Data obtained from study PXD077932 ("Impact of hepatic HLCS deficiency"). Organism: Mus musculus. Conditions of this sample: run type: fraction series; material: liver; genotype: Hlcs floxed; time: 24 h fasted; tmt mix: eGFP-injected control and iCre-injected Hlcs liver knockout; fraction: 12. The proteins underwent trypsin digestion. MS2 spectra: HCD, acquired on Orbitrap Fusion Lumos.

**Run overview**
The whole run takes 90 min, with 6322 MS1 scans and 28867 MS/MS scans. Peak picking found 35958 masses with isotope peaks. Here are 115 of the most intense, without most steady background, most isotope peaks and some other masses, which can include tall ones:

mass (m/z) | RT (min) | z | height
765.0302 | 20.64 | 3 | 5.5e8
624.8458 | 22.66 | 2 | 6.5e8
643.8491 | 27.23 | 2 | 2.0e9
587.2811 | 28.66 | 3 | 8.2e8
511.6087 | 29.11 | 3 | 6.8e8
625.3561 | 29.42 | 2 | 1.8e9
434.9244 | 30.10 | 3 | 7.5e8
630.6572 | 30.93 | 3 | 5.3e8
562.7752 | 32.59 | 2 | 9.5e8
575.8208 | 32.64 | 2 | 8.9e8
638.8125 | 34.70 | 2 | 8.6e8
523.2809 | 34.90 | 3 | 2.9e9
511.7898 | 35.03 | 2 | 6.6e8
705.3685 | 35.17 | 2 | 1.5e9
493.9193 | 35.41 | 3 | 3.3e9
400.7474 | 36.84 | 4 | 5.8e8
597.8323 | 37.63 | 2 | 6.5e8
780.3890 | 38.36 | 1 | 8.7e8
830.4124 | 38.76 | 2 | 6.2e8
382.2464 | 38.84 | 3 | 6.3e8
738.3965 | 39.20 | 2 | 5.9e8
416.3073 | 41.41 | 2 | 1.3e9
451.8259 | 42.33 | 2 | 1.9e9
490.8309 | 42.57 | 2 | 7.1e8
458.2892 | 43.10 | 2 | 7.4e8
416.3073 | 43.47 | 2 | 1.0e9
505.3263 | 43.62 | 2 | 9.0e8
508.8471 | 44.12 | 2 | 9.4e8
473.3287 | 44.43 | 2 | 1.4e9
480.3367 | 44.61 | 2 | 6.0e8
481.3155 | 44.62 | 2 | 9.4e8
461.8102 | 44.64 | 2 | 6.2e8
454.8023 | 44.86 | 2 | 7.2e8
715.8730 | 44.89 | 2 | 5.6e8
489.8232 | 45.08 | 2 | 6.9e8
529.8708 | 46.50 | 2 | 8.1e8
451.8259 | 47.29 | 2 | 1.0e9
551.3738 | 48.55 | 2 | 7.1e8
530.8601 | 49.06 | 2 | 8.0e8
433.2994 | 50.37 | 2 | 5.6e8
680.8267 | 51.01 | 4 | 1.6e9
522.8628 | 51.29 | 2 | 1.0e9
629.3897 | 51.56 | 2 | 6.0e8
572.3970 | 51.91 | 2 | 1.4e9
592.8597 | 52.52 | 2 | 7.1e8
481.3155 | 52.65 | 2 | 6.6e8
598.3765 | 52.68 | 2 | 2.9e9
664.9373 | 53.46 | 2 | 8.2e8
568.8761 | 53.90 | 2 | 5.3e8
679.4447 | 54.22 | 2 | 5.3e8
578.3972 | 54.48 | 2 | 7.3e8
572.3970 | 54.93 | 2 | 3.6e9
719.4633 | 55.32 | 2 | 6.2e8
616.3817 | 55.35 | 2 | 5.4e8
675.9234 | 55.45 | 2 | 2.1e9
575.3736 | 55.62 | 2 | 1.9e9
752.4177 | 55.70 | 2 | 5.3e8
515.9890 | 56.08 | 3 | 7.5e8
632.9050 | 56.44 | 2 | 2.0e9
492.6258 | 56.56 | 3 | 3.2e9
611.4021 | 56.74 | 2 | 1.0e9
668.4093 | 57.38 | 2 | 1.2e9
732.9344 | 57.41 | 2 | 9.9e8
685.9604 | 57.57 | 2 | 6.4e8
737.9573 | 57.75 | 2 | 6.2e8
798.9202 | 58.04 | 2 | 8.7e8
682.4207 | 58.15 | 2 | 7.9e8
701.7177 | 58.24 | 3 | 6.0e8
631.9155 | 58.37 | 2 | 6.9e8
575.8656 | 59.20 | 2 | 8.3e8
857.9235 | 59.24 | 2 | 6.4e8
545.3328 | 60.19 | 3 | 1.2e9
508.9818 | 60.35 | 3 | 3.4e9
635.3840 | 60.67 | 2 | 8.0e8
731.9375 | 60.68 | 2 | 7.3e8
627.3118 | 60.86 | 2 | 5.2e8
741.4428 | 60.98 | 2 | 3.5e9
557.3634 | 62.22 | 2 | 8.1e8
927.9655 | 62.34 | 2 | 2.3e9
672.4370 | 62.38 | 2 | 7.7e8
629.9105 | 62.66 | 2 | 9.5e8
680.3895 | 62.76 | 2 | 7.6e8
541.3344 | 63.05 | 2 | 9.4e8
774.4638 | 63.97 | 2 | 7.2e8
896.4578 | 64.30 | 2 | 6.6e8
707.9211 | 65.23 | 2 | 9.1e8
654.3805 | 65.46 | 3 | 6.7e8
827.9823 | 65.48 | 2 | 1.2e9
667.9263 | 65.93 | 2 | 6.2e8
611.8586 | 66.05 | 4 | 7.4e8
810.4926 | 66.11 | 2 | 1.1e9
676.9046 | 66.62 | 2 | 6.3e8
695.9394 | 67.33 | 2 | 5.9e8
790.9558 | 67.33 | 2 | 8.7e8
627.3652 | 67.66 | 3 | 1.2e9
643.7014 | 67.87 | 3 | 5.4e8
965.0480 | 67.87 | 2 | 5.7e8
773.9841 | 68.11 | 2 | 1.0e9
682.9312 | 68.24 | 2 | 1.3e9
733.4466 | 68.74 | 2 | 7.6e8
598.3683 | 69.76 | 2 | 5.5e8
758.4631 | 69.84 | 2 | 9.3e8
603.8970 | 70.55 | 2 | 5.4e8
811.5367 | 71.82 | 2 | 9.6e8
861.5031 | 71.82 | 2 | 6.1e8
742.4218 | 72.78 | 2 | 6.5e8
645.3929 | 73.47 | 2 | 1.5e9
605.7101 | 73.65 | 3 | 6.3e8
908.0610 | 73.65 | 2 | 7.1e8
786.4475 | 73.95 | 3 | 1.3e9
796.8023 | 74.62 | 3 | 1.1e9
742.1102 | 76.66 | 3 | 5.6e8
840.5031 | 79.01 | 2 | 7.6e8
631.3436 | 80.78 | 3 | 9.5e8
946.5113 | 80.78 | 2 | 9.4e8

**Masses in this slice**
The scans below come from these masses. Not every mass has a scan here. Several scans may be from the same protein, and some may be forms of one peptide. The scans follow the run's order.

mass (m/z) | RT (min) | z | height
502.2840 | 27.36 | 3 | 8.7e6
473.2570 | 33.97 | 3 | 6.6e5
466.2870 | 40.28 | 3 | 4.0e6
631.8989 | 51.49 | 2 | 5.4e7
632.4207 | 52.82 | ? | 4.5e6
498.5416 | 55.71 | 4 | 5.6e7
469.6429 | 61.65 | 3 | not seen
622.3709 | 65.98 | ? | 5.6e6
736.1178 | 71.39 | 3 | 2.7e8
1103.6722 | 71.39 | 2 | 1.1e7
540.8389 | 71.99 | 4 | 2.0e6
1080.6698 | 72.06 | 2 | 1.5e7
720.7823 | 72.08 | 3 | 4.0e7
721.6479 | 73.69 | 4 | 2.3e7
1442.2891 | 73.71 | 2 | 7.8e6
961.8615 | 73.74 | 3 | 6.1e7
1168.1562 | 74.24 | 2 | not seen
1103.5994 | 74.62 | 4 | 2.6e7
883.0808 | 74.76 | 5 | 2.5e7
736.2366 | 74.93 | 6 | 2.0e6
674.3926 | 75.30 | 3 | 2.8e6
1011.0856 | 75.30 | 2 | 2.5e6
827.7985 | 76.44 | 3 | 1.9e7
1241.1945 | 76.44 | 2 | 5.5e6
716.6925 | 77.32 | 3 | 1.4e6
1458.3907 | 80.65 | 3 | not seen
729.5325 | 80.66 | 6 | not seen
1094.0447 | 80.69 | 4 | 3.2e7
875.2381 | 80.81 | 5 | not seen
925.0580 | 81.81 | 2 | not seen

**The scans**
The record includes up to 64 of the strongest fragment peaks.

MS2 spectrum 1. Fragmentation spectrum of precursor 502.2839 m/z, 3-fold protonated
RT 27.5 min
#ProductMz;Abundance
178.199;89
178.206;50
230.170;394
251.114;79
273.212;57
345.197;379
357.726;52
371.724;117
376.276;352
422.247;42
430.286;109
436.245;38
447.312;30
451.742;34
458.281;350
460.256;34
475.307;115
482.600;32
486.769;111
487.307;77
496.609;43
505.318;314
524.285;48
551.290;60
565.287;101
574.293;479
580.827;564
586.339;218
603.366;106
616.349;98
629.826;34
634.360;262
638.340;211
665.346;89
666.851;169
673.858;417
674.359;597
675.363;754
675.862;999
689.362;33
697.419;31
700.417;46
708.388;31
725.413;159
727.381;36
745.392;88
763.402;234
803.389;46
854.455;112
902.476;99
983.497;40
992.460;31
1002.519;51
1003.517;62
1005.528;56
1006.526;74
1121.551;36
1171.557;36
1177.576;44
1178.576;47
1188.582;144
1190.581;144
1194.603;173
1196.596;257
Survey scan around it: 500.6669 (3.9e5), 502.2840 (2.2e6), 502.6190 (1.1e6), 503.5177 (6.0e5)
Labelled peaks: y1 (376.28) | y2 (505.32) | y3 (634.36) | y4 (763.40) | y5++ (460.26) | y6++ (524.29) | y7++ (580.83) | b1 (345.20) | b2 (458.28) | b3 (586.34) | b4++ (371.72) | b5++ (436.25) | b7++ (565.29) | y2-H2O (487.31) | y3-H2O (616.35) | y4-H2O (745.39) | y5-NH3 (902.48) | y5-NH3++ (451.74) | b4-NH3 (725.41) | b5-NH3 (854.46) | b6-NH3 (983.50) | a2 (430.29) | p-NH3+++ (496.61) | intact tag (230.17)
Peptide matches:
1) [TMT6plex]-DIQREEEK[TMT6plex] (confidence 99%)

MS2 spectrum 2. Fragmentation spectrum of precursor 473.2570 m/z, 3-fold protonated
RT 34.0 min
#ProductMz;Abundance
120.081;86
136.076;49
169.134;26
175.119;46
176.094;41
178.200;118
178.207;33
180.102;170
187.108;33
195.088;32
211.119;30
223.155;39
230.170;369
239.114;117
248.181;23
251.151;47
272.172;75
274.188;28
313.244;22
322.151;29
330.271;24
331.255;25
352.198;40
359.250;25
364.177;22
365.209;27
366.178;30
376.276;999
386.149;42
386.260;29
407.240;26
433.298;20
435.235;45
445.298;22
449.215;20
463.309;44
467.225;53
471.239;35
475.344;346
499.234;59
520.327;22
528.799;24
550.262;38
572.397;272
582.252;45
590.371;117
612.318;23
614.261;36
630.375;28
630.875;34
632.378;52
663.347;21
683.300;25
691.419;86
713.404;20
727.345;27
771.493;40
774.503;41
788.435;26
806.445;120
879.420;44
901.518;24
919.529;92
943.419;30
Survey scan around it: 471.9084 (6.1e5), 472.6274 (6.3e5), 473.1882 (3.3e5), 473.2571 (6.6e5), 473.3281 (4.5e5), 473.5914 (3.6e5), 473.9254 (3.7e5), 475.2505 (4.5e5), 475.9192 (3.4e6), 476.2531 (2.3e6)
Labelled peaks: y1 (376.28) | y2 (475.34) | y3 (590.37) | y4 (691.42) | y5 (806.45) | y6 (919.53) | y7++ (528.80) | b4 (499.23) | b5 (612.32) | b6 (727.35) | b6++ (364.18) | b8 (943.42) | y1-NH3 (359.25) | y5-H2O (788.44) | y6-H2O (901.52) | b4-CH4SO (435.24) | b6-CH4SO (663.35) | b8-CH4SO (879.42) | a4 (471.24) | int. TH-CO (211.12) | int. HL-CO (223.16) | int. TH (239.11) | int. HL (251.15) | int. THL (352.20) | int. HLD (366.18) | int. M[Oxidation]TH (386.15) | int. THLD (467.23) | intact tag (230.17)
Peptide matches:
1) LM[Oxidation]THLDTDVK[TMT6plex] (confidence 99%)

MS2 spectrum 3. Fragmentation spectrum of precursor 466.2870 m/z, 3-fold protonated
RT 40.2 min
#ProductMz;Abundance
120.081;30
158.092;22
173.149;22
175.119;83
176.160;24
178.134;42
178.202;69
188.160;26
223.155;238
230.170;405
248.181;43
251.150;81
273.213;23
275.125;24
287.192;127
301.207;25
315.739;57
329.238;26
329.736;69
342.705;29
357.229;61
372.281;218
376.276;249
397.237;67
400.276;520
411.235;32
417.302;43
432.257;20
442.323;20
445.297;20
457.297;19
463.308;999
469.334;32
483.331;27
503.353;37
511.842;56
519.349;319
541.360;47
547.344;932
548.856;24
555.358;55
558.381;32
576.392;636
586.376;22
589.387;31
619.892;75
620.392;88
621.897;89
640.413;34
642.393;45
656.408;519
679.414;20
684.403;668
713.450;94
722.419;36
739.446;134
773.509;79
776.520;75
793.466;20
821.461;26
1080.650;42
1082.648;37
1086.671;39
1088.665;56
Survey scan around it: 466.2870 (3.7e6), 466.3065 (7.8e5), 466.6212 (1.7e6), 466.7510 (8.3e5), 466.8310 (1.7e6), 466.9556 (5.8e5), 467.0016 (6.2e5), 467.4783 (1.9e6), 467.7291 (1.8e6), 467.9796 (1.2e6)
Labelled peaks: y1 (376.28) | y2 (463.31) | y3 (576.39) | y4 (713.45) | y4++ (357.23) | b1 (287.19) | b2 (400.28) | b3 (547.34) | b4 (684.40) | b4++ (342.71) | b5 (821.46) | b5++ (411.24) | y2-H2O (445.30) | y2-H2O++ (223.16) | y3-H2O (558.38) | a2 (372.28) | a3 (519.35) | a4 (656.41) | a5 (793.47) | int. HI (251.15) | int. HH (275.13) | imm F (120.08) | intact tag (230.17)
Peptide matches:
1) [TMT6plex]-GLFHHISK[TMT6plex] (confidence 99%)

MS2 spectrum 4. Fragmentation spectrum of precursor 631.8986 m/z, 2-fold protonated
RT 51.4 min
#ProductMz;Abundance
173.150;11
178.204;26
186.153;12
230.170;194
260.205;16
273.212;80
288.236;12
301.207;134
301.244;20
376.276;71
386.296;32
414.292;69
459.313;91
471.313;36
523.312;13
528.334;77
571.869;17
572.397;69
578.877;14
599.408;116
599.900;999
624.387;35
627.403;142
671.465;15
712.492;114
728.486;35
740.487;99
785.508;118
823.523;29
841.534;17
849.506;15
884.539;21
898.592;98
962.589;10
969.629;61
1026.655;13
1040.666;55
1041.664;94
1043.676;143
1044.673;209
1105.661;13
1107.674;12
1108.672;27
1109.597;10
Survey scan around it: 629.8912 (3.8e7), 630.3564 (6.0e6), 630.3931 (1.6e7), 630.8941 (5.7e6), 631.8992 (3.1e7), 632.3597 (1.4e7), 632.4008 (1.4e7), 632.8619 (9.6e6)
Labelled peaks: y1 (376.28) | y2 (523.31) | y6 (849.51) | y7 (962.59) | b1 (301.21) | b2 (414.29) | b3 (471.31) | b4 (528.33) | b5 (627.40) | b6 (740.49) | y2-CH4SO (459.31) | y3-CH4SO (572.40) | y4-CH4SO (671.47) | y5-CH4SO (728.49) | y6-CH4SO (785.51) | y7-CH4SO (898.59) | b7-CH4SO (823.52) | a1 (273.21) | a2 (386.30) | a5 (599.41) | a6 (712.49) | p-CH4SO++ (599.90) | intact tag (230.17)
Peptide matches:
1) [TMT6plex]-ALGGVIM[Oxidation]K[TMT6plex] (confidence 99%)

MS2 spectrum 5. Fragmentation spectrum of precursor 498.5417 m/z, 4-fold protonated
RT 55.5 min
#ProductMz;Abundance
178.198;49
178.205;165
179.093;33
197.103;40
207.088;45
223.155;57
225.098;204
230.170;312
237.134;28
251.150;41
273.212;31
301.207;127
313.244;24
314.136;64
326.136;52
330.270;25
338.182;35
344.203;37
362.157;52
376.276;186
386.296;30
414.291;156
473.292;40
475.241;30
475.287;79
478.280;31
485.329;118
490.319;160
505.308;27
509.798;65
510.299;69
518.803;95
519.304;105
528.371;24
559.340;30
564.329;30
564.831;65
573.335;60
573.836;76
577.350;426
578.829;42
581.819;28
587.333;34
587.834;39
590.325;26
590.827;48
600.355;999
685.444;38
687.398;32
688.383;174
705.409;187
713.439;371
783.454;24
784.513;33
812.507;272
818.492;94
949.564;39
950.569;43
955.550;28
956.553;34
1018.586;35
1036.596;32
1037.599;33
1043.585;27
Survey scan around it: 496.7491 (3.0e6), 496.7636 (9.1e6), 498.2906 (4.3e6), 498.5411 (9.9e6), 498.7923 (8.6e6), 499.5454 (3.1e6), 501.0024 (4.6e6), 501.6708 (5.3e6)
Labelled peaks: y1 (376.28) | y2 (490.32) | y3 (577.35) | y4 (705.41) | y5 (818.49) | y6 (955.55) | y6++ (478.28) | y8++ (590.33) | b1 (301.21) | b2 (414.29) | b3 (485.33) | b4 (600.36) | b5 (713.44) | b6 (812.51) | b7 (949.56) | b7++ (475.29) | b8 (1036.60) | b8++ (518.80) | b9++ (587.33) | y2-NH3 (473.29) | y3-H2O (559.34) | y4-H2O (687.40) | y4-NH3 (688.38) | y4-H2O++ (344.20) | b8-H2O (1018.59) | b8-H2O++ (509.80) | a1 (273.21) | a2 (386.30) | a5 (685.44) | a6 (784.51) | int. HS-CO (197.10) | int. HS-H2O (207.09) | int. HI-CO (223.16) | int. HS (225.10) | int. VH (237.13) | int. HI (251.15) | int. SHI (338.18) | int. HSH (362.16) | int. HSHI (475.24) | intact tag (230.17) | b8-H2O++ 13C (510.30) | b8++ 13C (519.30) | b9++ 13C (587.83) | b7 13C (950.57) | y6 13C (956.55) | b8 13C (1037.60)
Peptide matches:
1) [TMT6plex]-ALADLVHSHIQSNK[TMT6plex] (confidence 99%)

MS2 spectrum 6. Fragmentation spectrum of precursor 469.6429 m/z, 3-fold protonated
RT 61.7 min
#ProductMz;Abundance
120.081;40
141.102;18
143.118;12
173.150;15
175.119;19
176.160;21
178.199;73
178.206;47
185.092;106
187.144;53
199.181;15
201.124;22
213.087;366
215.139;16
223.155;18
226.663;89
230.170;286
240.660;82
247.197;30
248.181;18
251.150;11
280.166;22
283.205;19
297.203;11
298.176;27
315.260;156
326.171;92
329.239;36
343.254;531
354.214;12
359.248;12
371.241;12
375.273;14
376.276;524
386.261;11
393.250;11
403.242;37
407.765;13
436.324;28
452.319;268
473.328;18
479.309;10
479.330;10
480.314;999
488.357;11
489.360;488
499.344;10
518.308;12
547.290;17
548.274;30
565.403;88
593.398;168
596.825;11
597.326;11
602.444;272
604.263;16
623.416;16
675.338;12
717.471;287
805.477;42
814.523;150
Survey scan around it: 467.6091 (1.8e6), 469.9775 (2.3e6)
Labelled peaks: y1 (376.28) | y2 (489.36) | y3 (602.44) | y4 (717.47) | y5 (814.52) | y5++ (407.77) | b1 (343.25) | b2 (480.31) | b2++ (240.66) | b3 (593.40) | b3++ (297.20) | b5 (805.48) | b5++ (403.24) | y1-NH3 (359.25) | a1 (315.26) | a2 (452.32) | a3 (565.40) | int. PD-CO (185.09) | int. PD (213.09) | int. HI-CO (223.16) | int. HI (251.15) | int. IPD (326.17) | intact tag (230.17)
Peptide matches:
1) [TMT6plex]-LHIPDIIK[TMT6plex] (confidence 99%)

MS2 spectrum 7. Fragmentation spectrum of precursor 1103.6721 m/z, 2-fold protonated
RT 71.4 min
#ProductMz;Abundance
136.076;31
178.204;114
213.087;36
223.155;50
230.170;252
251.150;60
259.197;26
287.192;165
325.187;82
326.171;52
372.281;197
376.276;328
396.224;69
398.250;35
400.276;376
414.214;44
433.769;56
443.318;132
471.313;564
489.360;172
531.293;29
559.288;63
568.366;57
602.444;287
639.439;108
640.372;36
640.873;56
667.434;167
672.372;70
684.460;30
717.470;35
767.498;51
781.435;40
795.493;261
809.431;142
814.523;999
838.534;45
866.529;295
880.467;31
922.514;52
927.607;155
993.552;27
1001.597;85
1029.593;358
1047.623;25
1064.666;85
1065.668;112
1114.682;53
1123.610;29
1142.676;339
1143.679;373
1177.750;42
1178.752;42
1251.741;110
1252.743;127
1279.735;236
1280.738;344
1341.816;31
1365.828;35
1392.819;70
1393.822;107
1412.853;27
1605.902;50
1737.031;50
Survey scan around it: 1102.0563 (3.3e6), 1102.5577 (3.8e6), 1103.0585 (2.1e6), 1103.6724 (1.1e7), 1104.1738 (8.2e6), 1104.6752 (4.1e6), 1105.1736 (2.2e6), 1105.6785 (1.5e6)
Against scan 6, the neutral mass is about 799.42 Da heavier. Recurring here: scan 6's y1, y2, y3, y4 and y5. Shifted by that mass, divided by the ion's charge: that scan's b1 to 1142.68 (b9 here), b2 to 1279.74 (b10 here), b2++ to 640.37 (b10++ here), b3 to 1392.82 (b11 here).
Labelled peaks: y1 (376.28) | y2 (489.36) | y3 (602.44) | y4 (717.47) | y5 (814.52) | y6 (927.61) | y7 (1064.67) | y8 (1177.75) | b1 (287.19) | b2 (400.28) | b3 (471.31) | b4 (568.37) | b5 (667.43) | b6 (795.49) | b7 (866.53) | b8 (1029.59) | b9 (1142.68) | b10 (1279.74) | b10++ (640.37) | b11 (1392.82) | a1 (259.20) | a2 (372.28) | a3 (443.32) | a5 (639.44) | a6 (767.50) | a7 (838.53) | a8 (1001.60) | a9 (1114.68) | a10 (1251.74) | int. PD (213.09) | int. LH-CO (223.16) | int. LH (251.15) | int. PVQ (325.19) | int. IPD (326.17) | int. APVQ (396.22) | int. YLH (414.21) | int. PVQAY (559.29) | int. PVQAYL (672.37) | imm Y (136.08) | intact tag (230.17) | b10++ 13C (640.87) | y7 13C (1065.67) | b9 13C (1143.68) | y8 13C (1178.75) | a10 13C (1252.74) | b10 13C (1280.74) | b11 13C (1393.82)
Peptide matches:
1) [TMT6plex]-GLAPVQAYLHIPDIIK[TMT6plex] (confidence 99%)

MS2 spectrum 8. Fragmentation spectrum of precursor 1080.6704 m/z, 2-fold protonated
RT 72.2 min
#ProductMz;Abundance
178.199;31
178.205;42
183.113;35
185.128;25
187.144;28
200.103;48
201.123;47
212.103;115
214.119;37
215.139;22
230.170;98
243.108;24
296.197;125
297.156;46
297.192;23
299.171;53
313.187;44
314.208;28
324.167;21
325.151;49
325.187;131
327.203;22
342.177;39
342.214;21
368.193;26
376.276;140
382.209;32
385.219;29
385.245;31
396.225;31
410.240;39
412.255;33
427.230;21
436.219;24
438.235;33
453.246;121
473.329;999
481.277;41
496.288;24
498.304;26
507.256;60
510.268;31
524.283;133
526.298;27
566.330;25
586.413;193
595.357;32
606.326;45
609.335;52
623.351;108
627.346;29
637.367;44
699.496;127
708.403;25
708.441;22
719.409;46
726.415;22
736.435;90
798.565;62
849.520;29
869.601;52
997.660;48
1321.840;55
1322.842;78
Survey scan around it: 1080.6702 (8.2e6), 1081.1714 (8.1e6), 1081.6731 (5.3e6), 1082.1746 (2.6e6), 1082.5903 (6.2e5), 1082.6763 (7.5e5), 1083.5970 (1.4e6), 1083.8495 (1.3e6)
Labelled peaks: y1 (376.28) | y2 (473.33) | y3 (586.41) | y4 (699.50) | y5 (798.57) | y6 (869.60) | y7 (997.66) | y10 (1321.84) | b2 (201.12) | b3 (314.21) | b4 (385.25) | b7 (627.35) | b8 (726.42) | b2-H2O (183.11) | b3-H2O (296.20) | b7-H2O (609.34) | b8-H2O (708.40) | int. IA (185.13) | int. TI-CO (187.14) | int. AQ (200.10) | int. PN (212.10) | int. GGV (214.12) | int. TI (215.14) | int. QGG (243.11) | int. QAV (299.17) | int. IAQ (313.19) | int. LPN (325.19) | int. GGVL (327.20) | int. QGGV (342.18) | int. IQAV (412.26) | int. NIQA (427.23) | int. PNIQ (453.25) | int. PNIQA (524.28) | int. PNIQAV (623.35) | intact tag (230.17) | y10 13C (1322.84)
Peptide matches:
1) VTIAQGGVLPNIQAVLLPK[TMT6plex] (confidence 99%)

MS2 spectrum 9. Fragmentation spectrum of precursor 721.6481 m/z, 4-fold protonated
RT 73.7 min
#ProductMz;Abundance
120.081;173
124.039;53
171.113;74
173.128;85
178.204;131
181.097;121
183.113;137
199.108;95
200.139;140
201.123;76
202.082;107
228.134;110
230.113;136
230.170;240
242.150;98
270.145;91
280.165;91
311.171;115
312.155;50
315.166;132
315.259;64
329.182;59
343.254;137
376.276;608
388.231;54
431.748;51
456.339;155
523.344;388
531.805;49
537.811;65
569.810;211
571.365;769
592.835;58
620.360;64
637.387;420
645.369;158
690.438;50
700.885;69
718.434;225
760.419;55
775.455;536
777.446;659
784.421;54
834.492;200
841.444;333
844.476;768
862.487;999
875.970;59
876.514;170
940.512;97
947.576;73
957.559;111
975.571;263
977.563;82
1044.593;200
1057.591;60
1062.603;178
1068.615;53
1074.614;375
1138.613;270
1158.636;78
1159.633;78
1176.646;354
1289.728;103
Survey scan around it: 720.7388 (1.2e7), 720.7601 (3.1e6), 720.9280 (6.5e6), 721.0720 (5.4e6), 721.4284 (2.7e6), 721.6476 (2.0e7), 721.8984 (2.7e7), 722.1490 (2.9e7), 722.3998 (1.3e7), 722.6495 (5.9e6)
Labelled peaks: y1 (376.28) | y2 (523.34) | y3 (637.39) | y4 (784.42) | y5 (841.44) | y6 (940.51) | y8 (1138.61) | y8++ (569.81) | b1 (343.25) | b2 (456.34) | b3 (571.37) | b4 (718.43) | b5 (775.46) | b6 (862.49) | b7 (975.57) | b8 (1062.60) | b9 (1176.65) | b10 (1289.73) | y3-NH3 (620.36) | y5-CH4SO (777.45) | y6-CH4SO (876.51) | y7-CH4SO (977.56) | y8-CH4SO (1074.61) | y8-CH4SO++ (537.81) | b6-H2O (844.48) | b7-H2O (957.56) | b8-H2O (1044.59) | b9-H2O (1158.64) | a1 (315.26) | a4 (690.44) | a6 (834.49) | a7 (947.58) | int. PT-CO (171.11) | int. SL-CO (173.13) | int. PT-H2O (181.10) | int. SL-H2O (183.11) | int. PT (199.11) | int. NL-CO (200.14) | int. SL (201.12) | int. SN (202.08) | int. NL (228.13) | int. TQ (230.11) | int. LQ (242.15) | int. QVT-H2O (311.17) | int. LSN (315.17) | int. QVT (329.18) | imm F (120.08) | intact tag (230.17) | b9-H2O 13C (1159.63)
Peptide matches:
1) [TMT6plex]-LLDFGSLSNLQVTQPTVGM[Oxidation]NFK[TMT6plex] (confidence 99%)

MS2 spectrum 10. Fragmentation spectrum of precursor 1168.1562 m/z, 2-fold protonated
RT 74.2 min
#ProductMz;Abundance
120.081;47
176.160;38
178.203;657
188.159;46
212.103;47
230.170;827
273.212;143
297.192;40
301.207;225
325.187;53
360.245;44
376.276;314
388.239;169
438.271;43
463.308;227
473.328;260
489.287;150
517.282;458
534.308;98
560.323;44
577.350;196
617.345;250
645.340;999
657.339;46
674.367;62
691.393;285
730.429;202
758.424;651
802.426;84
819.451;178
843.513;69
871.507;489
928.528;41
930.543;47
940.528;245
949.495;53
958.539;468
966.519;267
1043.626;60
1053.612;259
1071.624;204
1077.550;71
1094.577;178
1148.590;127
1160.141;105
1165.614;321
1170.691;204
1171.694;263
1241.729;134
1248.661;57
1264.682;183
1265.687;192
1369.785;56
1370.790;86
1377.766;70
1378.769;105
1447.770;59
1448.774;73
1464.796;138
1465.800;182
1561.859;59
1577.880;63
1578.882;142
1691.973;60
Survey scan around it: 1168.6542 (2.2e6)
Labelled peaks: y1 (376.28) | y2 (463.31) | y3 (577.35) | y4 (691.39) | y5 (819.45) | y6 (966.52) | y7 (1094.58) | y8 (1165.61) | y9 (1264.68) | y10 (1377.77) | y11 (1464.80) | y12 (1577.88) | b1 (301.21) | b2 (388.24) | b3 (517.28) | b4 (645.34) | b5 (758.42) | b6 (871.51) | b7 (958.54) | b8 (1071.62) | b9 (1170.69) | b10 (1241.73) | b11 (1369.79) | y3-NH3 (560.32) | y4-NH3 (674.37) | y5-NH3 (802.43) | y6-NH3 (949.50) | y7-NH3 (1077.55) | y8-NH3 (1148.59) | y11-NH3 (1447.77) | b7-H2O (940.53) | b8-H2O (1053.61) | a1 (273.21) | a2 (360.25) | a3 (489.29) | a4 (617.35) | a5 (730.43) | a6 (843.51) | a7 (930.54) | a8 (1043.63) | imm F (120.08) | intact tag (230.17) | b9 13C (1171.69) | y9 13C (1265.69) | b11 13C (1370.79) | y10 13C (1378.77) | y11-NH3 13C (1448.77) | y11 13C (1465.80)
Peptide matches:
1) [TMT6plex]-ASEQILSLVAQFQNNSK[TMT6plex] (confidence 99%)

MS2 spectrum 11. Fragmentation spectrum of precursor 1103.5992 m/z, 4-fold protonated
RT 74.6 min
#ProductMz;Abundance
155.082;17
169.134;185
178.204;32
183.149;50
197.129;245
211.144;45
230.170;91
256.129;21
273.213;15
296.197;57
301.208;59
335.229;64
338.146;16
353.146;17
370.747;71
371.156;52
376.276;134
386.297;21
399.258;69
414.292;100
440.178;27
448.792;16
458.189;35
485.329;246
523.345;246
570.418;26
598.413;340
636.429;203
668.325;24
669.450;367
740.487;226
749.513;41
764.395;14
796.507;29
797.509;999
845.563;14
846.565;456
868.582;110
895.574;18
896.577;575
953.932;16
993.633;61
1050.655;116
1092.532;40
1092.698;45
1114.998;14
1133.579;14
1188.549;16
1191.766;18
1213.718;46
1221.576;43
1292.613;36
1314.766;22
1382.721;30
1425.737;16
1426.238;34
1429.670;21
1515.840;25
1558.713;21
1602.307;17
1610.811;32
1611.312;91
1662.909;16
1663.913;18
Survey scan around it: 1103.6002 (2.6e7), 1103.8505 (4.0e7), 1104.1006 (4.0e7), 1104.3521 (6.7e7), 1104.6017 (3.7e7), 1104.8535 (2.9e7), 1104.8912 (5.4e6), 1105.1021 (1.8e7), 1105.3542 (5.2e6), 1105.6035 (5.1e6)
Labelled peaks: y1 (376.28) | y2 (523.35) | y3 (636.43) | y4 (749.51) | y5 (846.57) | y7 (1050.66) | y8 (1213.72) | y9 (1314.77) | y11 (1515.84) | y12 (1662.91) | y17++ (1133.58) | y23++ (1425.74) | y27++ (1610.81) | b1 (301.21) | b2 (414.29) | b3 (485.33) | b4 (598.41) | b5 (669.45) | b6 (740.49) | b7 (797.51) | b8 (896.58) | b9 (993.63) | b10 (1092.70) | b11 (1191.77) | y27-NH3++ (1602.31) | a1 (273.21) | a2 (386.30) | a4 (570.42) | a8 (868.58) | int. PG (155.08) | int. VP-CO (169.13) | int. PI-CO (183.15) | int. VP (197.13) | int. PI (211.14) | int. PGT (256.13) | int. VPV (296.20) | int. HEA (338.15) | int. PGTD (371.16) | int. PGTDS (458.19) | intact tag (230.17) | y23++ 13C (1426.24) | y27++ 13C (1611.31) | y12 13C (1663.91)
Peptide matches:
1) [TMT6plex]-AIAIAAGVPVVPGTDSPISSLHEAHEFSNTYGFPIIFK[TMT6plex] (confidence 99%)

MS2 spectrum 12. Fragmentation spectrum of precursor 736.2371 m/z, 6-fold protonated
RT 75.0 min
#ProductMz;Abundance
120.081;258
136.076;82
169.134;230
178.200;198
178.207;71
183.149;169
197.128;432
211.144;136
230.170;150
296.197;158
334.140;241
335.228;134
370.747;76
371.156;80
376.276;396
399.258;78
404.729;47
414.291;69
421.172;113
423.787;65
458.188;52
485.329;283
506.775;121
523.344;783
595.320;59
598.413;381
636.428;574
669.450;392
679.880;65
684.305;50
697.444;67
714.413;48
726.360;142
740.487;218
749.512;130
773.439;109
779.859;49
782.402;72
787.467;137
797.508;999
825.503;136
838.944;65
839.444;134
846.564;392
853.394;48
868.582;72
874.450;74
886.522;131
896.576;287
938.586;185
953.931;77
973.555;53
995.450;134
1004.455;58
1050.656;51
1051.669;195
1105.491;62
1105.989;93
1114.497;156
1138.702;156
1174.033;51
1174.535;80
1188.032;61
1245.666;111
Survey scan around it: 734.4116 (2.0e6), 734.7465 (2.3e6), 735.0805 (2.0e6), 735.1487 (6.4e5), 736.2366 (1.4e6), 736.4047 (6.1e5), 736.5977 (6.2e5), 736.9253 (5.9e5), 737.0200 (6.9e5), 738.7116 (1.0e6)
Labelled peaks: y1 (376.28) | y2 (523.34) | y3 (636.43) | y4 (749.51) | y5 (846.56) | y5++ (423.79) | y7 (1050.66) | b2 (414.29) | b3 (485.33) | b4 (598.41) | b5 (669.45) | b6 (740.49) | b7 (797.51) | b8 (896.58) | a8 (868.58) | int. VP-CO (169.13) | int. PI-CO (183.15) | int. VP (197.13) | int. PI (211.14) | int. VPV (296.20) | int. PGTD (371.16) | int. PGTDS (458.19) | imm F (120.08) | imm Y (136.08) | intact tag (230.17)
Peptide matches:
1) [TMT6plex]-AIAIAAGVPVVPGTDSPISSLHEAHEFSNTYGFPIIFK[TMT6plex] with an M+1 precursor (confidence 90%)

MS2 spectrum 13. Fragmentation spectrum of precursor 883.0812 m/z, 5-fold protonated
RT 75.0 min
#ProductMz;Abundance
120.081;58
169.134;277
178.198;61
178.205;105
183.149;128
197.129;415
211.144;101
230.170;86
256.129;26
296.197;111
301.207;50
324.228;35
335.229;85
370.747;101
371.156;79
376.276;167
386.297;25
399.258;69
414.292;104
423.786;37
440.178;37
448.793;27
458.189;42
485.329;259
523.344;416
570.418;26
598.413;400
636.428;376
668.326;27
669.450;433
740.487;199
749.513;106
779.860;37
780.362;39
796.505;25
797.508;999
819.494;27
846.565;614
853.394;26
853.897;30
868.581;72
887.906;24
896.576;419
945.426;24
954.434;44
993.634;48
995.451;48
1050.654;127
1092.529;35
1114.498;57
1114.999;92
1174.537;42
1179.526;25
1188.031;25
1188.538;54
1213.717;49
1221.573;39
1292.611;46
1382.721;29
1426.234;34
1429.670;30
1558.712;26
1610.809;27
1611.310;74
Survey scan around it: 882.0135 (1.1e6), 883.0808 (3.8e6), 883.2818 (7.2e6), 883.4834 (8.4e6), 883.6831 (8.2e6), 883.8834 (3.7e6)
Same neutral mass as scan 11, at another charge and at about the same time. Recurring here: that scan's y1, y2, y3, y4, y5, y7, y8 and y27++.
Labelled peaks: y1 (376.28) | y2 (523.34) | y3 (636.43) | y4 (749.51) | y5 (846.57) | y5++ (423.79) | y7 (1050.65) | y8 (1213.72) | y27++ (1610.81) | b1 (301.21) | b2 (414.29) | b3 (485.33) | b4 (598.41) | b5 (669.45) | b6 (740.49) | b7 (797.51) | b8 (896.58) | b9 (993.63) | a2 (386.30) | a4 (570.42) | a8 (868.58) | int. VP-CO (169.13) | int. PI-CO (183.15) | int. VP (197.13) | int. PI (211.14) | int. PGT (256.13) | int. VPV (296.20) | int. PII (324.23) | int. PGTD (371.16) | int. PGTDS (458.19) | imm F (120.08) | intact tag (230.17) | y27++ 13C (1611.31)
Peptide matches:
1) [TMT6plex]-AIAIAAGVPVVPGTDSPISSLHEAHEFSNTYGFPIIFK[TMT6plex] (confidence 90%)

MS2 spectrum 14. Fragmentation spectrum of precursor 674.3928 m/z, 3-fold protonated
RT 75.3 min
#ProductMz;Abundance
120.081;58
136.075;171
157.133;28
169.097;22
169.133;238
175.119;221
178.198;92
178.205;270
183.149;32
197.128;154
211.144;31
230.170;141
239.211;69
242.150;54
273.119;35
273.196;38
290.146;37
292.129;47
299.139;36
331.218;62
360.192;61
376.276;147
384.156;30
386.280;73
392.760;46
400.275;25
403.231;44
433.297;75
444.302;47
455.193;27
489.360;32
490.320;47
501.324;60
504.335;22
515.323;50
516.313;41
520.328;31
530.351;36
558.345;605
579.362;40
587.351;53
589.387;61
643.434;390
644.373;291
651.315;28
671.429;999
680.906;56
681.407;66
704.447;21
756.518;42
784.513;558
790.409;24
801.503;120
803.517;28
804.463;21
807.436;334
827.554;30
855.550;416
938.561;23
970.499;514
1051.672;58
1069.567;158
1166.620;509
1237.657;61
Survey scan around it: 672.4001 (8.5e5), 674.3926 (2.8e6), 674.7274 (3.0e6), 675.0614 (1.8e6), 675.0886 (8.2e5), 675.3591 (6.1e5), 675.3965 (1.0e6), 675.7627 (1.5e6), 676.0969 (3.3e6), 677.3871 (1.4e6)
Labelled peaks: y1 (175.12) | y2 (290.15) | y3 (403.23) | y4 (516.31) | y5 (587.35) | y6 (644.37) | y7 (807.44) | y8 (970.50) | y9 (1069.57) | y10 (1166.62) | y11 (1237.66) | b1 (331.22) | b2 (444.30) | b3 (501.32) | b4 (558.35) | b5 (671.43) | b6 (784.51) | b7 (855.55) | b9 (1051.67) | y2-NH3 (273.12) | y7-NH3 (790.41) | a4 (530.35) | a5 (643.43) | a6 (756.52) | a7 (827.55) | int. AP (169.10) | int. PV-CO (169.13) | int. PV (197.13) | int. GAL (242.15) | int. YGA (292.13) | int. PVY (360.19) | int. YYG (384.16) | int. YYGA (455.19) | int. PVYYGA (651.32) | imm Y (136.08) | intact tag (230.17)
Peptide matches:
1) [TMT6plex]-TLGGILAPVYYGALIDR (confidence 99%)

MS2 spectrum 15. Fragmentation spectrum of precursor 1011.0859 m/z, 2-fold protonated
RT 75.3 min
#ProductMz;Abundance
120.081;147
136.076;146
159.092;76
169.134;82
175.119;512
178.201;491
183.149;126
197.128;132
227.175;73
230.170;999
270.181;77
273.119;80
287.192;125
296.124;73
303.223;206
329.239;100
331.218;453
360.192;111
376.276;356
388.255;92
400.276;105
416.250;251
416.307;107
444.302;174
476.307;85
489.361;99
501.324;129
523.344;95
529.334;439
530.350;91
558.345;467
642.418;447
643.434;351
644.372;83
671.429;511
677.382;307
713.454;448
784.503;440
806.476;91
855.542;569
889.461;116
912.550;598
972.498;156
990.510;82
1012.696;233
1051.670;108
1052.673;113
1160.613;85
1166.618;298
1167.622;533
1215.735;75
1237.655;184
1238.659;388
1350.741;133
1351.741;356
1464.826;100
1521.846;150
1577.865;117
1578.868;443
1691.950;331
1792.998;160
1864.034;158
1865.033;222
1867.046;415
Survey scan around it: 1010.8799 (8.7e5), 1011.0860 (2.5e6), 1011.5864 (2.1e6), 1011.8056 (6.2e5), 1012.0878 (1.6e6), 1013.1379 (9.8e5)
Same neutral mass as scan 14, at another charge and at about the same time. Shared peaks include scan 14's b4, b5, b7, b9, y1, y6, y10 and y11.
Labelled peaks: y1 (175.12) | y6 (644.37) | y10 (1166.62) | y11 (1237.66) | y12 (1350.74) | y15 (1577.87) | b1 (331.22) | b2 (444.30) | b3 (501.32) | b4 (558.35) | b5 (671.43) | b7 (855.54) | b9 (1051.67) | y2-NH3 (273.12) | a1 (303.22) | a2 (416.31) | a4 (530.35) | a5 (643.43) | int. PVY (360.19) | imm Y (136.08) | intact tag (230.17) | b9 13C (1052.67)
Peptide matches:
1) [TMT6plex]-TLGGILAPVYYGALIDR (confidence 99%)

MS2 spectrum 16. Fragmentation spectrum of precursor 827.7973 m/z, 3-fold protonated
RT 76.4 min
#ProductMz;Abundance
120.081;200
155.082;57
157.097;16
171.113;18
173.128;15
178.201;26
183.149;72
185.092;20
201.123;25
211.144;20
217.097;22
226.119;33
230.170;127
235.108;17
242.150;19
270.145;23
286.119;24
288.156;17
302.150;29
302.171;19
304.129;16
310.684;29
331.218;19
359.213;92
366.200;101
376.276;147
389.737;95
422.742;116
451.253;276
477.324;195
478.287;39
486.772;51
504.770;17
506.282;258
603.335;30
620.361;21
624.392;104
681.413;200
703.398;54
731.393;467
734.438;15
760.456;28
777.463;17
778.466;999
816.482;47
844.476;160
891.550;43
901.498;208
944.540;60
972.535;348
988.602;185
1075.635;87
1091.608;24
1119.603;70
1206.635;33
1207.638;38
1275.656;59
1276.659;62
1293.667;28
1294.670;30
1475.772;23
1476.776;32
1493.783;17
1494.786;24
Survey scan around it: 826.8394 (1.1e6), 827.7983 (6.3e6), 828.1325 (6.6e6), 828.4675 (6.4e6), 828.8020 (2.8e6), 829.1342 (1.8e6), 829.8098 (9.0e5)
Labelled peaks: y1 (376.28) | y2 (477.32) | y3 (624.39) | y4 (681.41) | y5 (778.47) | y5++ (389.74) | y6 (891.55) | y7 (988.60) | y8 (1075.64) | b1 (359.21) | b2 (506.28) | b3 (603.34) | b4 (731.39) | b5 (844.48) | b6 (901.50) | b7 (972.54) | b8 (1119.60) | b9 (1206.64) | b10 (1293.67) | b12 (1493.78) | y5-H2O (760.46) | b10-H2O (1275.66) | b12-H2O (1475.77) | a1 (331.22) | a2 (478.29) | a4 (703.40) | a5 (816.48) | a7 (944.54) | a8 (1091.61) | int. PG (155.08) | int. SP-CO (157.10) | int. LG (171.11) | int. SL-CO (173.13) | int. PI-CO (183.15) | int. SP (185.09) | int. SL (201.12) | int. PI (211.14) | int. FS-H2O (217.10) | int. PQ (226.12) | int. FS (235.11) | int. QL (242.15) | int. SSL-H2O (270.15) | int. SSL (288.16) | int. PGF (302.15) | imm F (120.08) | intact tag (230.17) | b9 13C (1207.64) | b10-H2O 13C (1276.66) | b10 13C (1294.67) | b12-H2O 13C (1476.78) | b12 13C (1494.79)
Peptide matches:
1) [TMT6plex]-EFPQLGAFSSLSPIPGFTK[TMT6plex] (confidence 99%)

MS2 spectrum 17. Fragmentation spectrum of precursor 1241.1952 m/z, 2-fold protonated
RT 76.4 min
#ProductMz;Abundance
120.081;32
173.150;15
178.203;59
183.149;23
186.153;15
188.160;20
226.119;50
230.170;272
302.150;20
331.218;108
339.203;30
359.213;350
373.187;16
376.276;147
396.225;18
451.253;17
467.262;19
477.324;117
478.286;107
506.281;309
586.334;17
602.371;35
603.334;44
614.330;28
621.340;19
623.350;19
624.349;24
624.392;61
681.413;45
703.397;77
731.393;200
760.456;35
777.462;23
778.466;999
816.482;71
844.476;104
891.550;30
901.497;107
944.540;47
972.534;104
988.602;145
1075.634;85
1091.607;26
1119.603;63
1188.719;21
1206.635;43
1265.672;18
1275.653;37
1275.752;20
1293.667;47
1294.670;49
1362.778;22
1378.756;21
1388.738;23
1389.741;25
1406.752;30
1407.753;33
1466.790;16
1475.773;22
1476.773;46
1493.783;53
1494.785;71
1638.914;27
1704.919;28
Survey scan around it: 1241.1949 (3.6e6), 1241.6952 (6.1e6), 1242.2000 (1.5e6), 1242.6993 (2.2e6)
Same neutral mass as scan 16, in a different charge state and at about the same time. Recurring here: scan 16's y1, y2, y3, y4, y5, y6, y7 and y8.
Labelled peaks: y1 (376.28) | y2 (477.32) | y3 (624.39) | y4 (681.41) | y5 (778.47) | y6 (891.55) | y7 (988.60) | y8 (1075.63) | y9 (1188.72) | y10 (1275.75) | y11 (1362.78) | b1 (359.21) | b2 (506.28) | b3 (603.33) | b4 (731.39) | b5 (844.48) | b6 (901.50) | b7 (972.53) | b8 (1119.60) | b9 (1206.64) | b10 (1293.67) | b11 (1406.75) | b12 (1493.78) | y5-H2O (760.46) | b10-H2O (1275.65) | b11-H2O (1388.74) | b12-H2O (1475.77) | a1 (331.22) | a2 (478.29) | a4 (703.40) | a5 (816.48) | a7 (944.54) | a8 (1091.61) | a10 (1265.67) | a11 (1378.76) | int. PQ (226.12) | int. PGF (302.15) | int. PQL (339.20) | int. FPQ (373.19) | int. PQLG (396.23) | int. PQLGA (467.26) | int. PQLGAF (614.33) | imm F (120.08) | intact tag (230.17) | b10 13C (1294.67) | b11-H2O 13C (1389.74) | b11 13C (1407.75) | b12 13C (1494.79)
Peptide matches:
1) [TMT6plex]-EFPQLGAFSSLSPIPGFTK[TMT6plex] (confidence 99%)

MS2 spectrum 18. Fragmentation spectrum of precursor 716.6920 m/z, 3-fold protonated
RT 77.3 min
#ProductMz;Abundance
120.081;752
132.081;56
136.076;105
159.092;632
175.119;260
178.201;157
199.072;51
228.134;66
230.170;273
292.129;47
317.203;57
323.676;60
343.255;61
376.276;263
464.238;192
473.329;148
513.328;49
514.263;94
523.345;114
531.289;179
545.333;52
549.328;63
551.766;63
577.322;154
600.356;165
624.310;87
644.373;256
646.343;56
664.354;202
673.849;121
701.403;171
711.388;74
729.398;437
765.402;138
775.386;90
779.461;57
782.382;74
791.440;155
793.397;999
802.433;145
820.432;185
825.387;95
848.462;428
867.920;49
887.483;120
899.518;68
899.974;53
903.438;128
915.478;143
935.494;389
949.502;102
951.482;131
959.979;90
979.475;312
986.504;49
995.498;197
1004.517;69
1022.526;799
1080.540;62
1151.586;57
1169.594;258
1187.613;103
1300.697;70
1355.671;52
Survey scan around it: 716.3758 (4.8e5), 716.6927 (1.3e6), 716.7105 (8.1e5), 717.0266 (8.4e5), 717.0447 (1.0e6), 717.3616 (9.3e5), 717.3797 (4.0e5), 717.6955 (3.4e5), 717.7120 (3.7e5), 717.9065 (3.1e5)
Labelled peaks: y1 (175.12) | y4 (531.29) | y5 (644.37) | y6 (791.44) | y7 (848.46) | y8 (935.49) | y9 (1022.53) | y10 (1169.59) | y11 (1355.67) | b1 (317.20) | b2 (464.24) | b3 (577.32) | b4 (664.35) | b5 (793.40) | b6 (979.48) | y4-NH3 (514.26) | y9-H2O (1004.52) | y10-H2O (1151.59) | b4-CH4SO (600.36) | b4-H2O (646.34) | b5-CH4SO (729.40) | b5-H2O (775.39) | b6-CH4SO (915.48) | a3 (549.33) | a5 (765.40) | a6 (951.48) | int. LN (228.13) | int. SGF (292.13) | imm F (120.08) | imm W (159.09) | intact tag (230.17)
Peptide matches:
1) [TMT6plex]-SM[Oxidation]LSEWFSSGFLNLER (confidence 99%)

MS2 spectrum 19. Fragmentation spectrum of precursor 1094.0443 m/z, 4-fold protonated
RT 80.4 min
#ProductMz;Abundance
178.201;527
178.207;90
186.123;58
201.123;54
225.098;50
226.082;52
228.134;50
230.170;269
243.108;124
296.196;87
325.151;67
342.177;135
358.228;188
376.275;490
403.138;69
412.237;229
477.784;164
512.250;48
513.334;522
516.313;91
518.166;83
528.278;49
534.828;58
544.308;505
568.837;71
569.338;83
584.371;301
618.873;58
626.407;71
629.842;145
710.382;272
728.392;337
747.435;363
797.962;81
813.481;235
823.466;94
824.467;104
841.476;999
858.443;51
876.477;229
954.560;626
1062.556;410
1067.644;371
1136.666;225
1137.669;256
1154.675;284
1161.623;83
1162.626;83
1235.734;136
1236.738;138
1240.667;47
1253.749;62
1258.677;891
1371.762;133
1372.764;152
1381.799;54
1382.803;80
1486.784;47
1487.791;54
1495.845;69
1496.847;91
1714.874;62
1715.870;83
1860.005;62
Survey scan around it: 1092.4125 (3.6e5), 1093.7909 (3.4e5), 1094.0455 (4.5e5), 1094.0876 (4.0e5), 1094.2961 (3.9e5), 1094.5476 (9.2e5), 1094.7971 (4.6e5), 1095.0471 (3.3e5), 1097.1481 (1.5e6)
Labelled peaks: y1 (376.28) | y2 (513.33) | y3 (584.37) | y4 (747.44) | y5 (876.48) | y6 (1062.56) | y7 (1161.62) | y8 (1258.68) | y8++ (629.84) | y9 (1371.76) | y10 (1486.78) | y13 (1714.87) | b2 (358.23) | b3 (544.31) | b5 (728.39) | b6 (841.48) | b7 (954.56) | b8 (1067.64) | b9 (1154.68) | b10 (1253.75) | b11 (1381.80) | b12 (1495.85) | y8-H2O (1240.67) | b5-H2O (710.38) | b6-H2O (823.47) | b9-H2O (1136.67) | b10-H2O (1235.73) | a3 (516.31) | a6 (813.48) | int. SI (201.12) | int. VQ (228.13) | int. QN (243.11) | int. VQN (342.18) | int. C[Carbamidomethyl]GNA (403.14) | int. PVWE (512.25) | intact tag (230.17) | b6-H2O 13C (824.47) | b9-H2O 13C (1137.67) | y7 13C (1162.63) | b10-H2O 13C (1236.74) | y9 13C (1372.76) | b11 13C (1382.80) | y10 13C (1487.79) | b12 13C (1496.85) | y13 13C (1715.87)
Peptide matches:
1) [TMT6plex]-GAWPSILLSVQNVIDC[Carbamidomethyl]GNAGSC[Carbamidomethyl]EGGNDLPVWEYAHK[TMT6plex] with an M+1 precursor (confidence 85%)

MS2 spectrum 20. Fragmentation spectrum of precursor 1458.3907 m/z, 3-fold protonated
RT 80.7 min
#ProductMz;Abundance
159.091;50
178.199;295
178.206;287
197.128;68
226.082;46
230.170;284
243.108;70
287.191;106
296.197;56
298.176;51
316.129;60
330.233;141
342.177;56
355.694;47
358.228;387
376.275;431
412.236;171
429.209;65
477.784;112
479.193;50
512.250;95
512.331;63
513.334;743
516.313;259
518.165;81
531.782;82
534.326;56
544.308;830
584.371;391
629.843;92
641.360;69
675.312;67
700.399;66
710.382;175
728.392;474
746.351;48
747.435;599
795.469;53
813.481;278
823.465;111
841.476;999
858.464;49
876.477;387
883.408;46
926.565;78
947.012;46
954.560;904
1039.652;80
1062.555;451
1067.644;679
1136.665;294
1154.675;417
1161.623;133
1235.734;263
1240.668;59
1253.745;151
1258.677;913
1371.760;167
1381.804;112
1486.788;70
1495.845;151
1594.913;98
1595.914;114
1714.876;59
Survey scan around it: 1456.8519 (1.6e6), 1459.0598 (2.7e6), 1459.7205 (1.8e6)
Labelled peaks: y1 (376.28) | y2 (513.33) | y3 (584.37) | y4 (747.44) | y5 (876.48) | y6 (1062.56) | y6++ (531.78) | y7 (1161.62) | y8 (1258.68) | y8++ (629.84) | y9 (1371.76) | y10 (1486.79) | y13 (1714.88) | b1 (287.19) | b2 (358.23) | b3 (544.31) | b4 (641.36) | b5 (728.39) | b6 (841.48) | b7 (954.56) | b8 (1067.64) | b9 (1154.68) | b10 (1253.75) | b11 (1381.80) | b12 (1495.85) | b13 (1594.91) | y5-H2O (858.46) | y8-H2O (1240.67) | b5-H2O (710.38) | b6-H2O (823.47) | b9-H2O (1136.67) | b10-H2O (1235.73) | a2 (330.23) | a3 (516.31) | a5 (700.40) | a6 (813.48) | a7 (926.57) | a8 (1039.65) | int. PV (197.13) | int. QN (243.11) | int. PSI (298.18) | int. WE (316.13) | int. VQN (342.18) | int. SVQN (429.21) | int. WEY (479.19) | int. PVWE (512.25) | int. PVWEY (675.31) | int. PVWEYA (746.35) | imm W (159.09) | intact tag (230.17) | b13 13C (1595.91)
Peptide matches:
1) [TMT6plex]-GAWPSILLSVQNVIDC[Carbamidomethyl]GNAGSC[Carbamidomethyl]EGGNDLPVWEYAHK[TMT6plex] with an M+1 precursor (confidence 98%)

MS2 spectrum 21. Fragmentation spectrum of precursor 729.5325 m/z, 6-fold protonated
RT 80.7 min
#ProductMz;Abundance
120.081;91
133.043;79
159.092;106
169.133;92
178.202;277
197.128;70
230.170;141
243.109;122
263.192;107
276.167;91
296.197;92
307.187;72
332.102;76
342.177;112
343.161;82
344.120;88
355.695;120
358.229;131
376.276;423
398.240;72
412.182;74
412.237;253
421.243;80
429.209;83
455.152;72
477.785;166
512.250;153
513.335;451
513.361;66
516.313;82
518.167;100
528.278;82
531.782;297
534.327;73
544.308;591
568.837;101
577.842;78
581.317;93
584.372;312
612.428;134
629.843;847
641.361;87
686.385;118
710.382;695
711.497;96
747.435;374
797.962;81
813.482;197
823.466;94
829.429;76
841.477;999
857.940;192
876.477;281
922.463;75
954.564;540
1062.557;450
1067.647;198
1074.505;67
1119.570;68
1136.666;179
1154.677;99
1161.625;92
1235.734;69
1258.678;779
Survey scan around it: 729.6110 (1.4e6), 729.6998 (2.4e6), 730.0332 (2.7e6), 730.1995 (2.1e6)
Labelled peaks: y1 (376.28) | y2 (513.34) | y3 (584.37) | y4 (747.44) | y5 (876.48) | y6 (1062.56) | y6++ (531.78) | y7 (1161.63) | y7++ (581.32) | y8 (1258.68) | y8++ (629.84) | y9++ (686.39) | y12++ (829.43) | y13++ (857.94) | y14++ (922.46) | y17++ (1074.51) | b2 (358.23) | b3 (544.31) | b4 (641.36) | b6 (841.48) | b7 (954.56) | b8 (1067.65) | b9 (1154.68) | b5-H2O (710.38) | b6-H2O (823.47) | b9-H2O (1136.67) | b10-H2O (1235.73) | a3 (516.31) | a6 (813.48) | int. PV-CO (169.13) | int. PV (197.13) | int. QN (243.11) | int. C[Carbamidomethyl]GN (332.10) | int. VQN (342.18) | int. NDL (343.16) | int. GGND (344.12) | int. SVQN (429.21) | int. PVWE (512.25) | imm C(cam) (133.04) | imm W (159.09) | intact tag (230.17)
Peptide matches:
1) [TMT6plex]-GAWPSILLSVQNVIDC[Carbamidomethyl]GNAGSC[Carbamidomethyl]EGGNDLPVWEYAHK[TMT6plex] (confidence 99%)

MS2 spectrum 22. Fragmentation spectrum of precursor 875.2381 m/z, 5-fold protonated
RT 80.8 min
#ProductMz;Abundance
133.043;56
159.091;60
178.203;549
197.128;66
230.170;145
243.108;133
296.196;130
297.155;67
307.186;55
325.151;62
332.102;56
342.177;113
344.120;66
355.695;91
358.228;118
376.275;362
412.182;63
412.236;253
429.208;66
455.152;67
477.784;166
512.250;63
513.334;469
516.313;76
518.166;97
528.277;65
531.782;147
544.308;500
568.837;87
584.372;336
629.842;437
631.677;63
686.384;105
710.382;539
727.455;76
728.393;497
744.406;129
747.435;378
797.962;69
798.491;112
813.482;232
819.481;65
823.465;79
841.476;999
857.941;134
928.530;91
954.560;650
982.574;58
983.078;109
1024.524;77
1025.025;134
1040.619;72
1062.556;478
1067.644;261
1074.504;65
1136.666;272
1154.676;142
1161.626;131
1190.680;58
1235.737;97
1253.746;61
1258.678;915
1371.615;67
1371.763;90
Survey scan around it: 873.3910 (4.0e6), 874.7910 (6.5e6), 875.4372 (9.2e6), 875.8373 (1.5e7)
Same neutral mass as scan 21, at another charge and at about the same time. Shared peaks include scan 21's y6, y6++, y7, y8, y8++, y9++, y13++ and y17++.
Labelled peaks: y1 (376.28) | y2 (513.33) | y3 (584.37) | y4 (747.44) | y6 (1062.56) | y6++ (531.78) | y7 (1161.63) | y8 (1258.68) | y8++ (629.84) | y9 (1371.76) | y9++ (686.38) | y13++ (857.94) | y17++ (1074.50) | b2 (358.23) | b3 (544.31) | b5 (728.39) | b6 (841.48) | b7 (954.56) | b8 (1067.64) | b9 (1154.68) | b10 (1253.75) | b5-H2O (710.38) | b6-H2O (823.47) | b9-H2O (1136.67) | b10-H2O (1235.74) | a3 (516.31) | a6 (813.48) | int. PV (197.13) | int. QN (243.11) | int. C[Carbamidomethyl]GN (332.10) | int. VQN (342.18) | int. GGND (344.12) | int. SVQN (429.21) | int. PVWE (512.25) | imm C(cam) (133.04) | imm W (159.09) | intact tag (230.17)
Peptide matches:
1) [TMT6plex]-GAWPSILLSVQNVIDC[Carbamidomethyl]GNAGSC[Carbamidomethyl]EGGNDLPVWEYAHK[TMT6plex] (confidence 99%)

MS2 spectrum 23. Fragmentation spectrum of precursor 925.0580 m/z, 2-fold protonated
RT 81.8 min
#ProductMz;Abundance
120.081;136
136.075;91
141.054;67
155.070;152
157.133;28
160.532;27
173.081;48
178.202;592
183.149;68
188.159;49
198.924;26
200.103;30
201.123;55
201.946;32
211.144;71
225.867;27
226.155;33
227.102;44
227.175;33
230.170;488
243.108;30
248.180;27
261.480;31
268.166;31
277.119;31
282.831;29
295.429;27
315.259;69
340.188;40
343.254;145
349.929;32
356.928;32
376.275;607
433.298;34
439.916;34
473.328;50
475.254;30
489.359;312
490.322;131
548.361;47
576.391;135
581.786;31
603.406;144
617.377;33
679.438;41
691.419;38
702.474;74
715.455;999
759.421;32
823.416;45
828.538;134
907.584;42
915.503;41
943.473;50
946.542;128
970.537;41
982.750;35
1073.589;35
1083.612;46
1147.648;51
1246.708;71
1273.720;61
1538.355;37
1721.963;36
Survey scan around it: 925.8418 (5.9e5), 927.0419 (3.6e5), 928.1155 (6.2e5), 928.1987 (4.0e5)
Labelled peaks: y1 (376.28) | y2 (489.36) | y3 (576.39) | y4 (691.42) | y8 (1147.65) | y9 (1246.71) | b1 (343.25) | b2 (490.32) | b3 (603.41) | b4 (702.47) | b6 (946.54) | b9 (1273.72) | a1 (315.26) | imm F (120.08) | intact tag (230.17)
Peptide matches:
1) [TMT6plex]-LFLVEDLVDSLK[TMT6plex] (confidence 99%)

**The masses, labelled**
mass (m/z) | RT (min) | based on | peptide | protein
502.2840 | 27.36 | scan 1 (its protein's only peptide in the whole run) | [TMT6plex]-DIQREEEK[TMT6plex] | Chmp3 (rests on one peptide)
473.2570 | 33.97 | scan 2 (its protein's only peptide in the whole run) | LM[Oxidation]THLDTDVK[TMT6plex] | Ric8a (rests on one peptide)
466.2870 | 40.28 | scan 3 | [TMT6plex]-GLFHHISK[TMT6plex] | Mlycd
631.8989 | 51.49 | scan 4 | [TMT6plex]-ALGGVIM[Oxidation]K[TMT6plex] | Slco1b2
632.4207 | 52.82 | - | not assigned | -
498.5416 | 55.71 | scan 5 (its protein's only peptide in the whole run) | [TMT6plex]-ALADLVHSHIQSNK[TMT6plex] | Fech (rests on one peptide)
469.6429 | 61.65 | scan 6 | [TMT6plex]-LHIPDIIK[TMT6plex] | Pc
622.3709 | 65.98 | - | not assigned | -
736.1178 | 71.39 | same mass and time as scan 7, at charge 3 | [TMT6plex]-GLAPVQAYLHIPDIIK[TMT6plex] | Pc
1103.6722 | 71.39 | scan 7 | [TMT6plex]-GLAPVQAYLHIPDIIK[TMT6plex] | Pc
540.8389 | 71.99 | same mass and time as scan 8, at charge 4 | VTIAQGGVLPNIQAVLLPK[TMT6plex] | Hist2h2aa1 (or a close relative)
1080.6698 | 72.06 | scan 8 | VTIAQGGVLPNIQAVLLPK[TMT6plex] | Hist2h2aa1 (or a close relative)
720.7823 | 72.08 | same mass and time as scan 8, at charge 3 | VTIAQGGVLPNIQAVLLPK[TMT6plex] | Hist2h2aa1 (or a close relative)
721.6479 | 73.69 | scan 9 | [TMT6plex]-LLDFGSLSNLQVTQPTVGM[Oxidation]NFK[TMT6plex] | Rps17
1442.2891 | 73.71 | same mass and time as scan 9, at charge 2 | [TMT6plex]-LLDFGSLSNLQVTQPTVGM[Oxidation]NFK[TMT6plex] | Rps17
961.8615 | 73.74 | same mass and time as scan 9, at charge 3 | [TMT6plex]-LLDFGSLSNLQVTQPTVGM[Oxidation]NFK[TMT6plex] | Rps17
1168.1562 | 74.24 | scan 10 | [TMT6plex]-ASEQILSLVAQFQNNSK[TMT6plex] | Mlycd
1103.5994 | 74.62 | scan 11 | [TMT6plex]-AIAIAAGVPVVPGTDSPISSLHEAHEFSNTYGFPIIFK[TMT6plex] | a variant or close relative of Pc
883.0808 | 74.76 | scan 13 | [TMT6plex]-AIAIAAGVPVVPGTDSPISSLHEAHEFSNTYGFPIIFK[TMT6plex] | a variant or close relative of Pc
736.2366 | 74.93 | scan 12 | [TMT6plex]-AIAIAAGVPVVPGTDSPISSLHEAHEFSNTYGFPIIFK[TMT6plex] with an M+1 precursor | a variant or close relative of Pc
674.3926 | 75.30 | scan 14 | [TMT6plex]-TLGGILAPVYYGALIDR | Slco1b2
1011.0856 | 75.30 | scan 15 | [TMT6plex]-TLGGILAPVYYGALIDR | Slco1b2
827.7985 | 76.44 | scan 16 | [TMT6plex]-EFPQLGAFSSLSPIPGFTK[TMT6plex] | Mlycd
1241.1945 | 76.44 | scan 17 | [TMT6plex]-EFPQLGAFSSLSPIPGFTK[TMT6plex] | Mlycd
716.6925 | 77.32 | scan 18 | [TMT6plex]-SM[Oxidation]LSEWFSSGFLNLER | Mlycd
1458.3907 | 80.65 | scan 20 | [TMT6plex]-GAWPSILLSVQNVIDC[Carbamidomethyl]GNAGSC[Carbamidomethyl]EGGNDLPVWEYAHK[TMT6plex] with an M+1 precursor | Ctsz
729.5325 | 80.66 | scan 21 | [TMT6plex]-GAWPSILLSVQNVIDC[Carbamidomethyl]GNAGSC[Carbamidomethyl]EGGNDLPVWEYAHK[TMT6plex] | Ctsz
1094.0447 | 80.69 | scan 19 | [TMT6plex]-GAWPSILLSVQNVIDC[Carbamidomethyl]GNAGSC[Carbamidomethyl]EGGNDLPVWEYAHK[TMT6plex] with an M+1 precursor | Ctsz
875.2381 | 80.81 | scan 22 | [TMT6plex]-GAWPSILLSVQNVIDC[Carbamidomethyl]GNAGSC[Carbamidomethyl]EGGNDLPVWEYAHK[TMT6plex] | Ctsz
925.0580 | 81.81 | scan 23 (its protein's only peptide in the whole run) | [TMT6plex]-LFLVEDLVDSLK[TMT6plex] | Rtn3 (rests on one peptide)

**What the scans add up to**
- Scans 3, 10, 16, 17 and 18: 4 peptides of Malonyl-CoA decarboxylase, mitochondrial (Mlycd, Q99J39). These scans cover residues 138-145, 183-198, 317-335 and 475-491 of its 492 residues.
- Scans 4, 14 and 15: 2 peptides of Solute carrier organic anion transporter family member 1B2 (Slco1b2, Q9JJL3). These scans cover residues 40-47 and 577-593 of its 689 residues.
- Scans 6, 7, 11, 12 and 13: 3 peptides of Pyruvate carboxylase, mitochondrial (Pc, Q05920) or of its close relatives.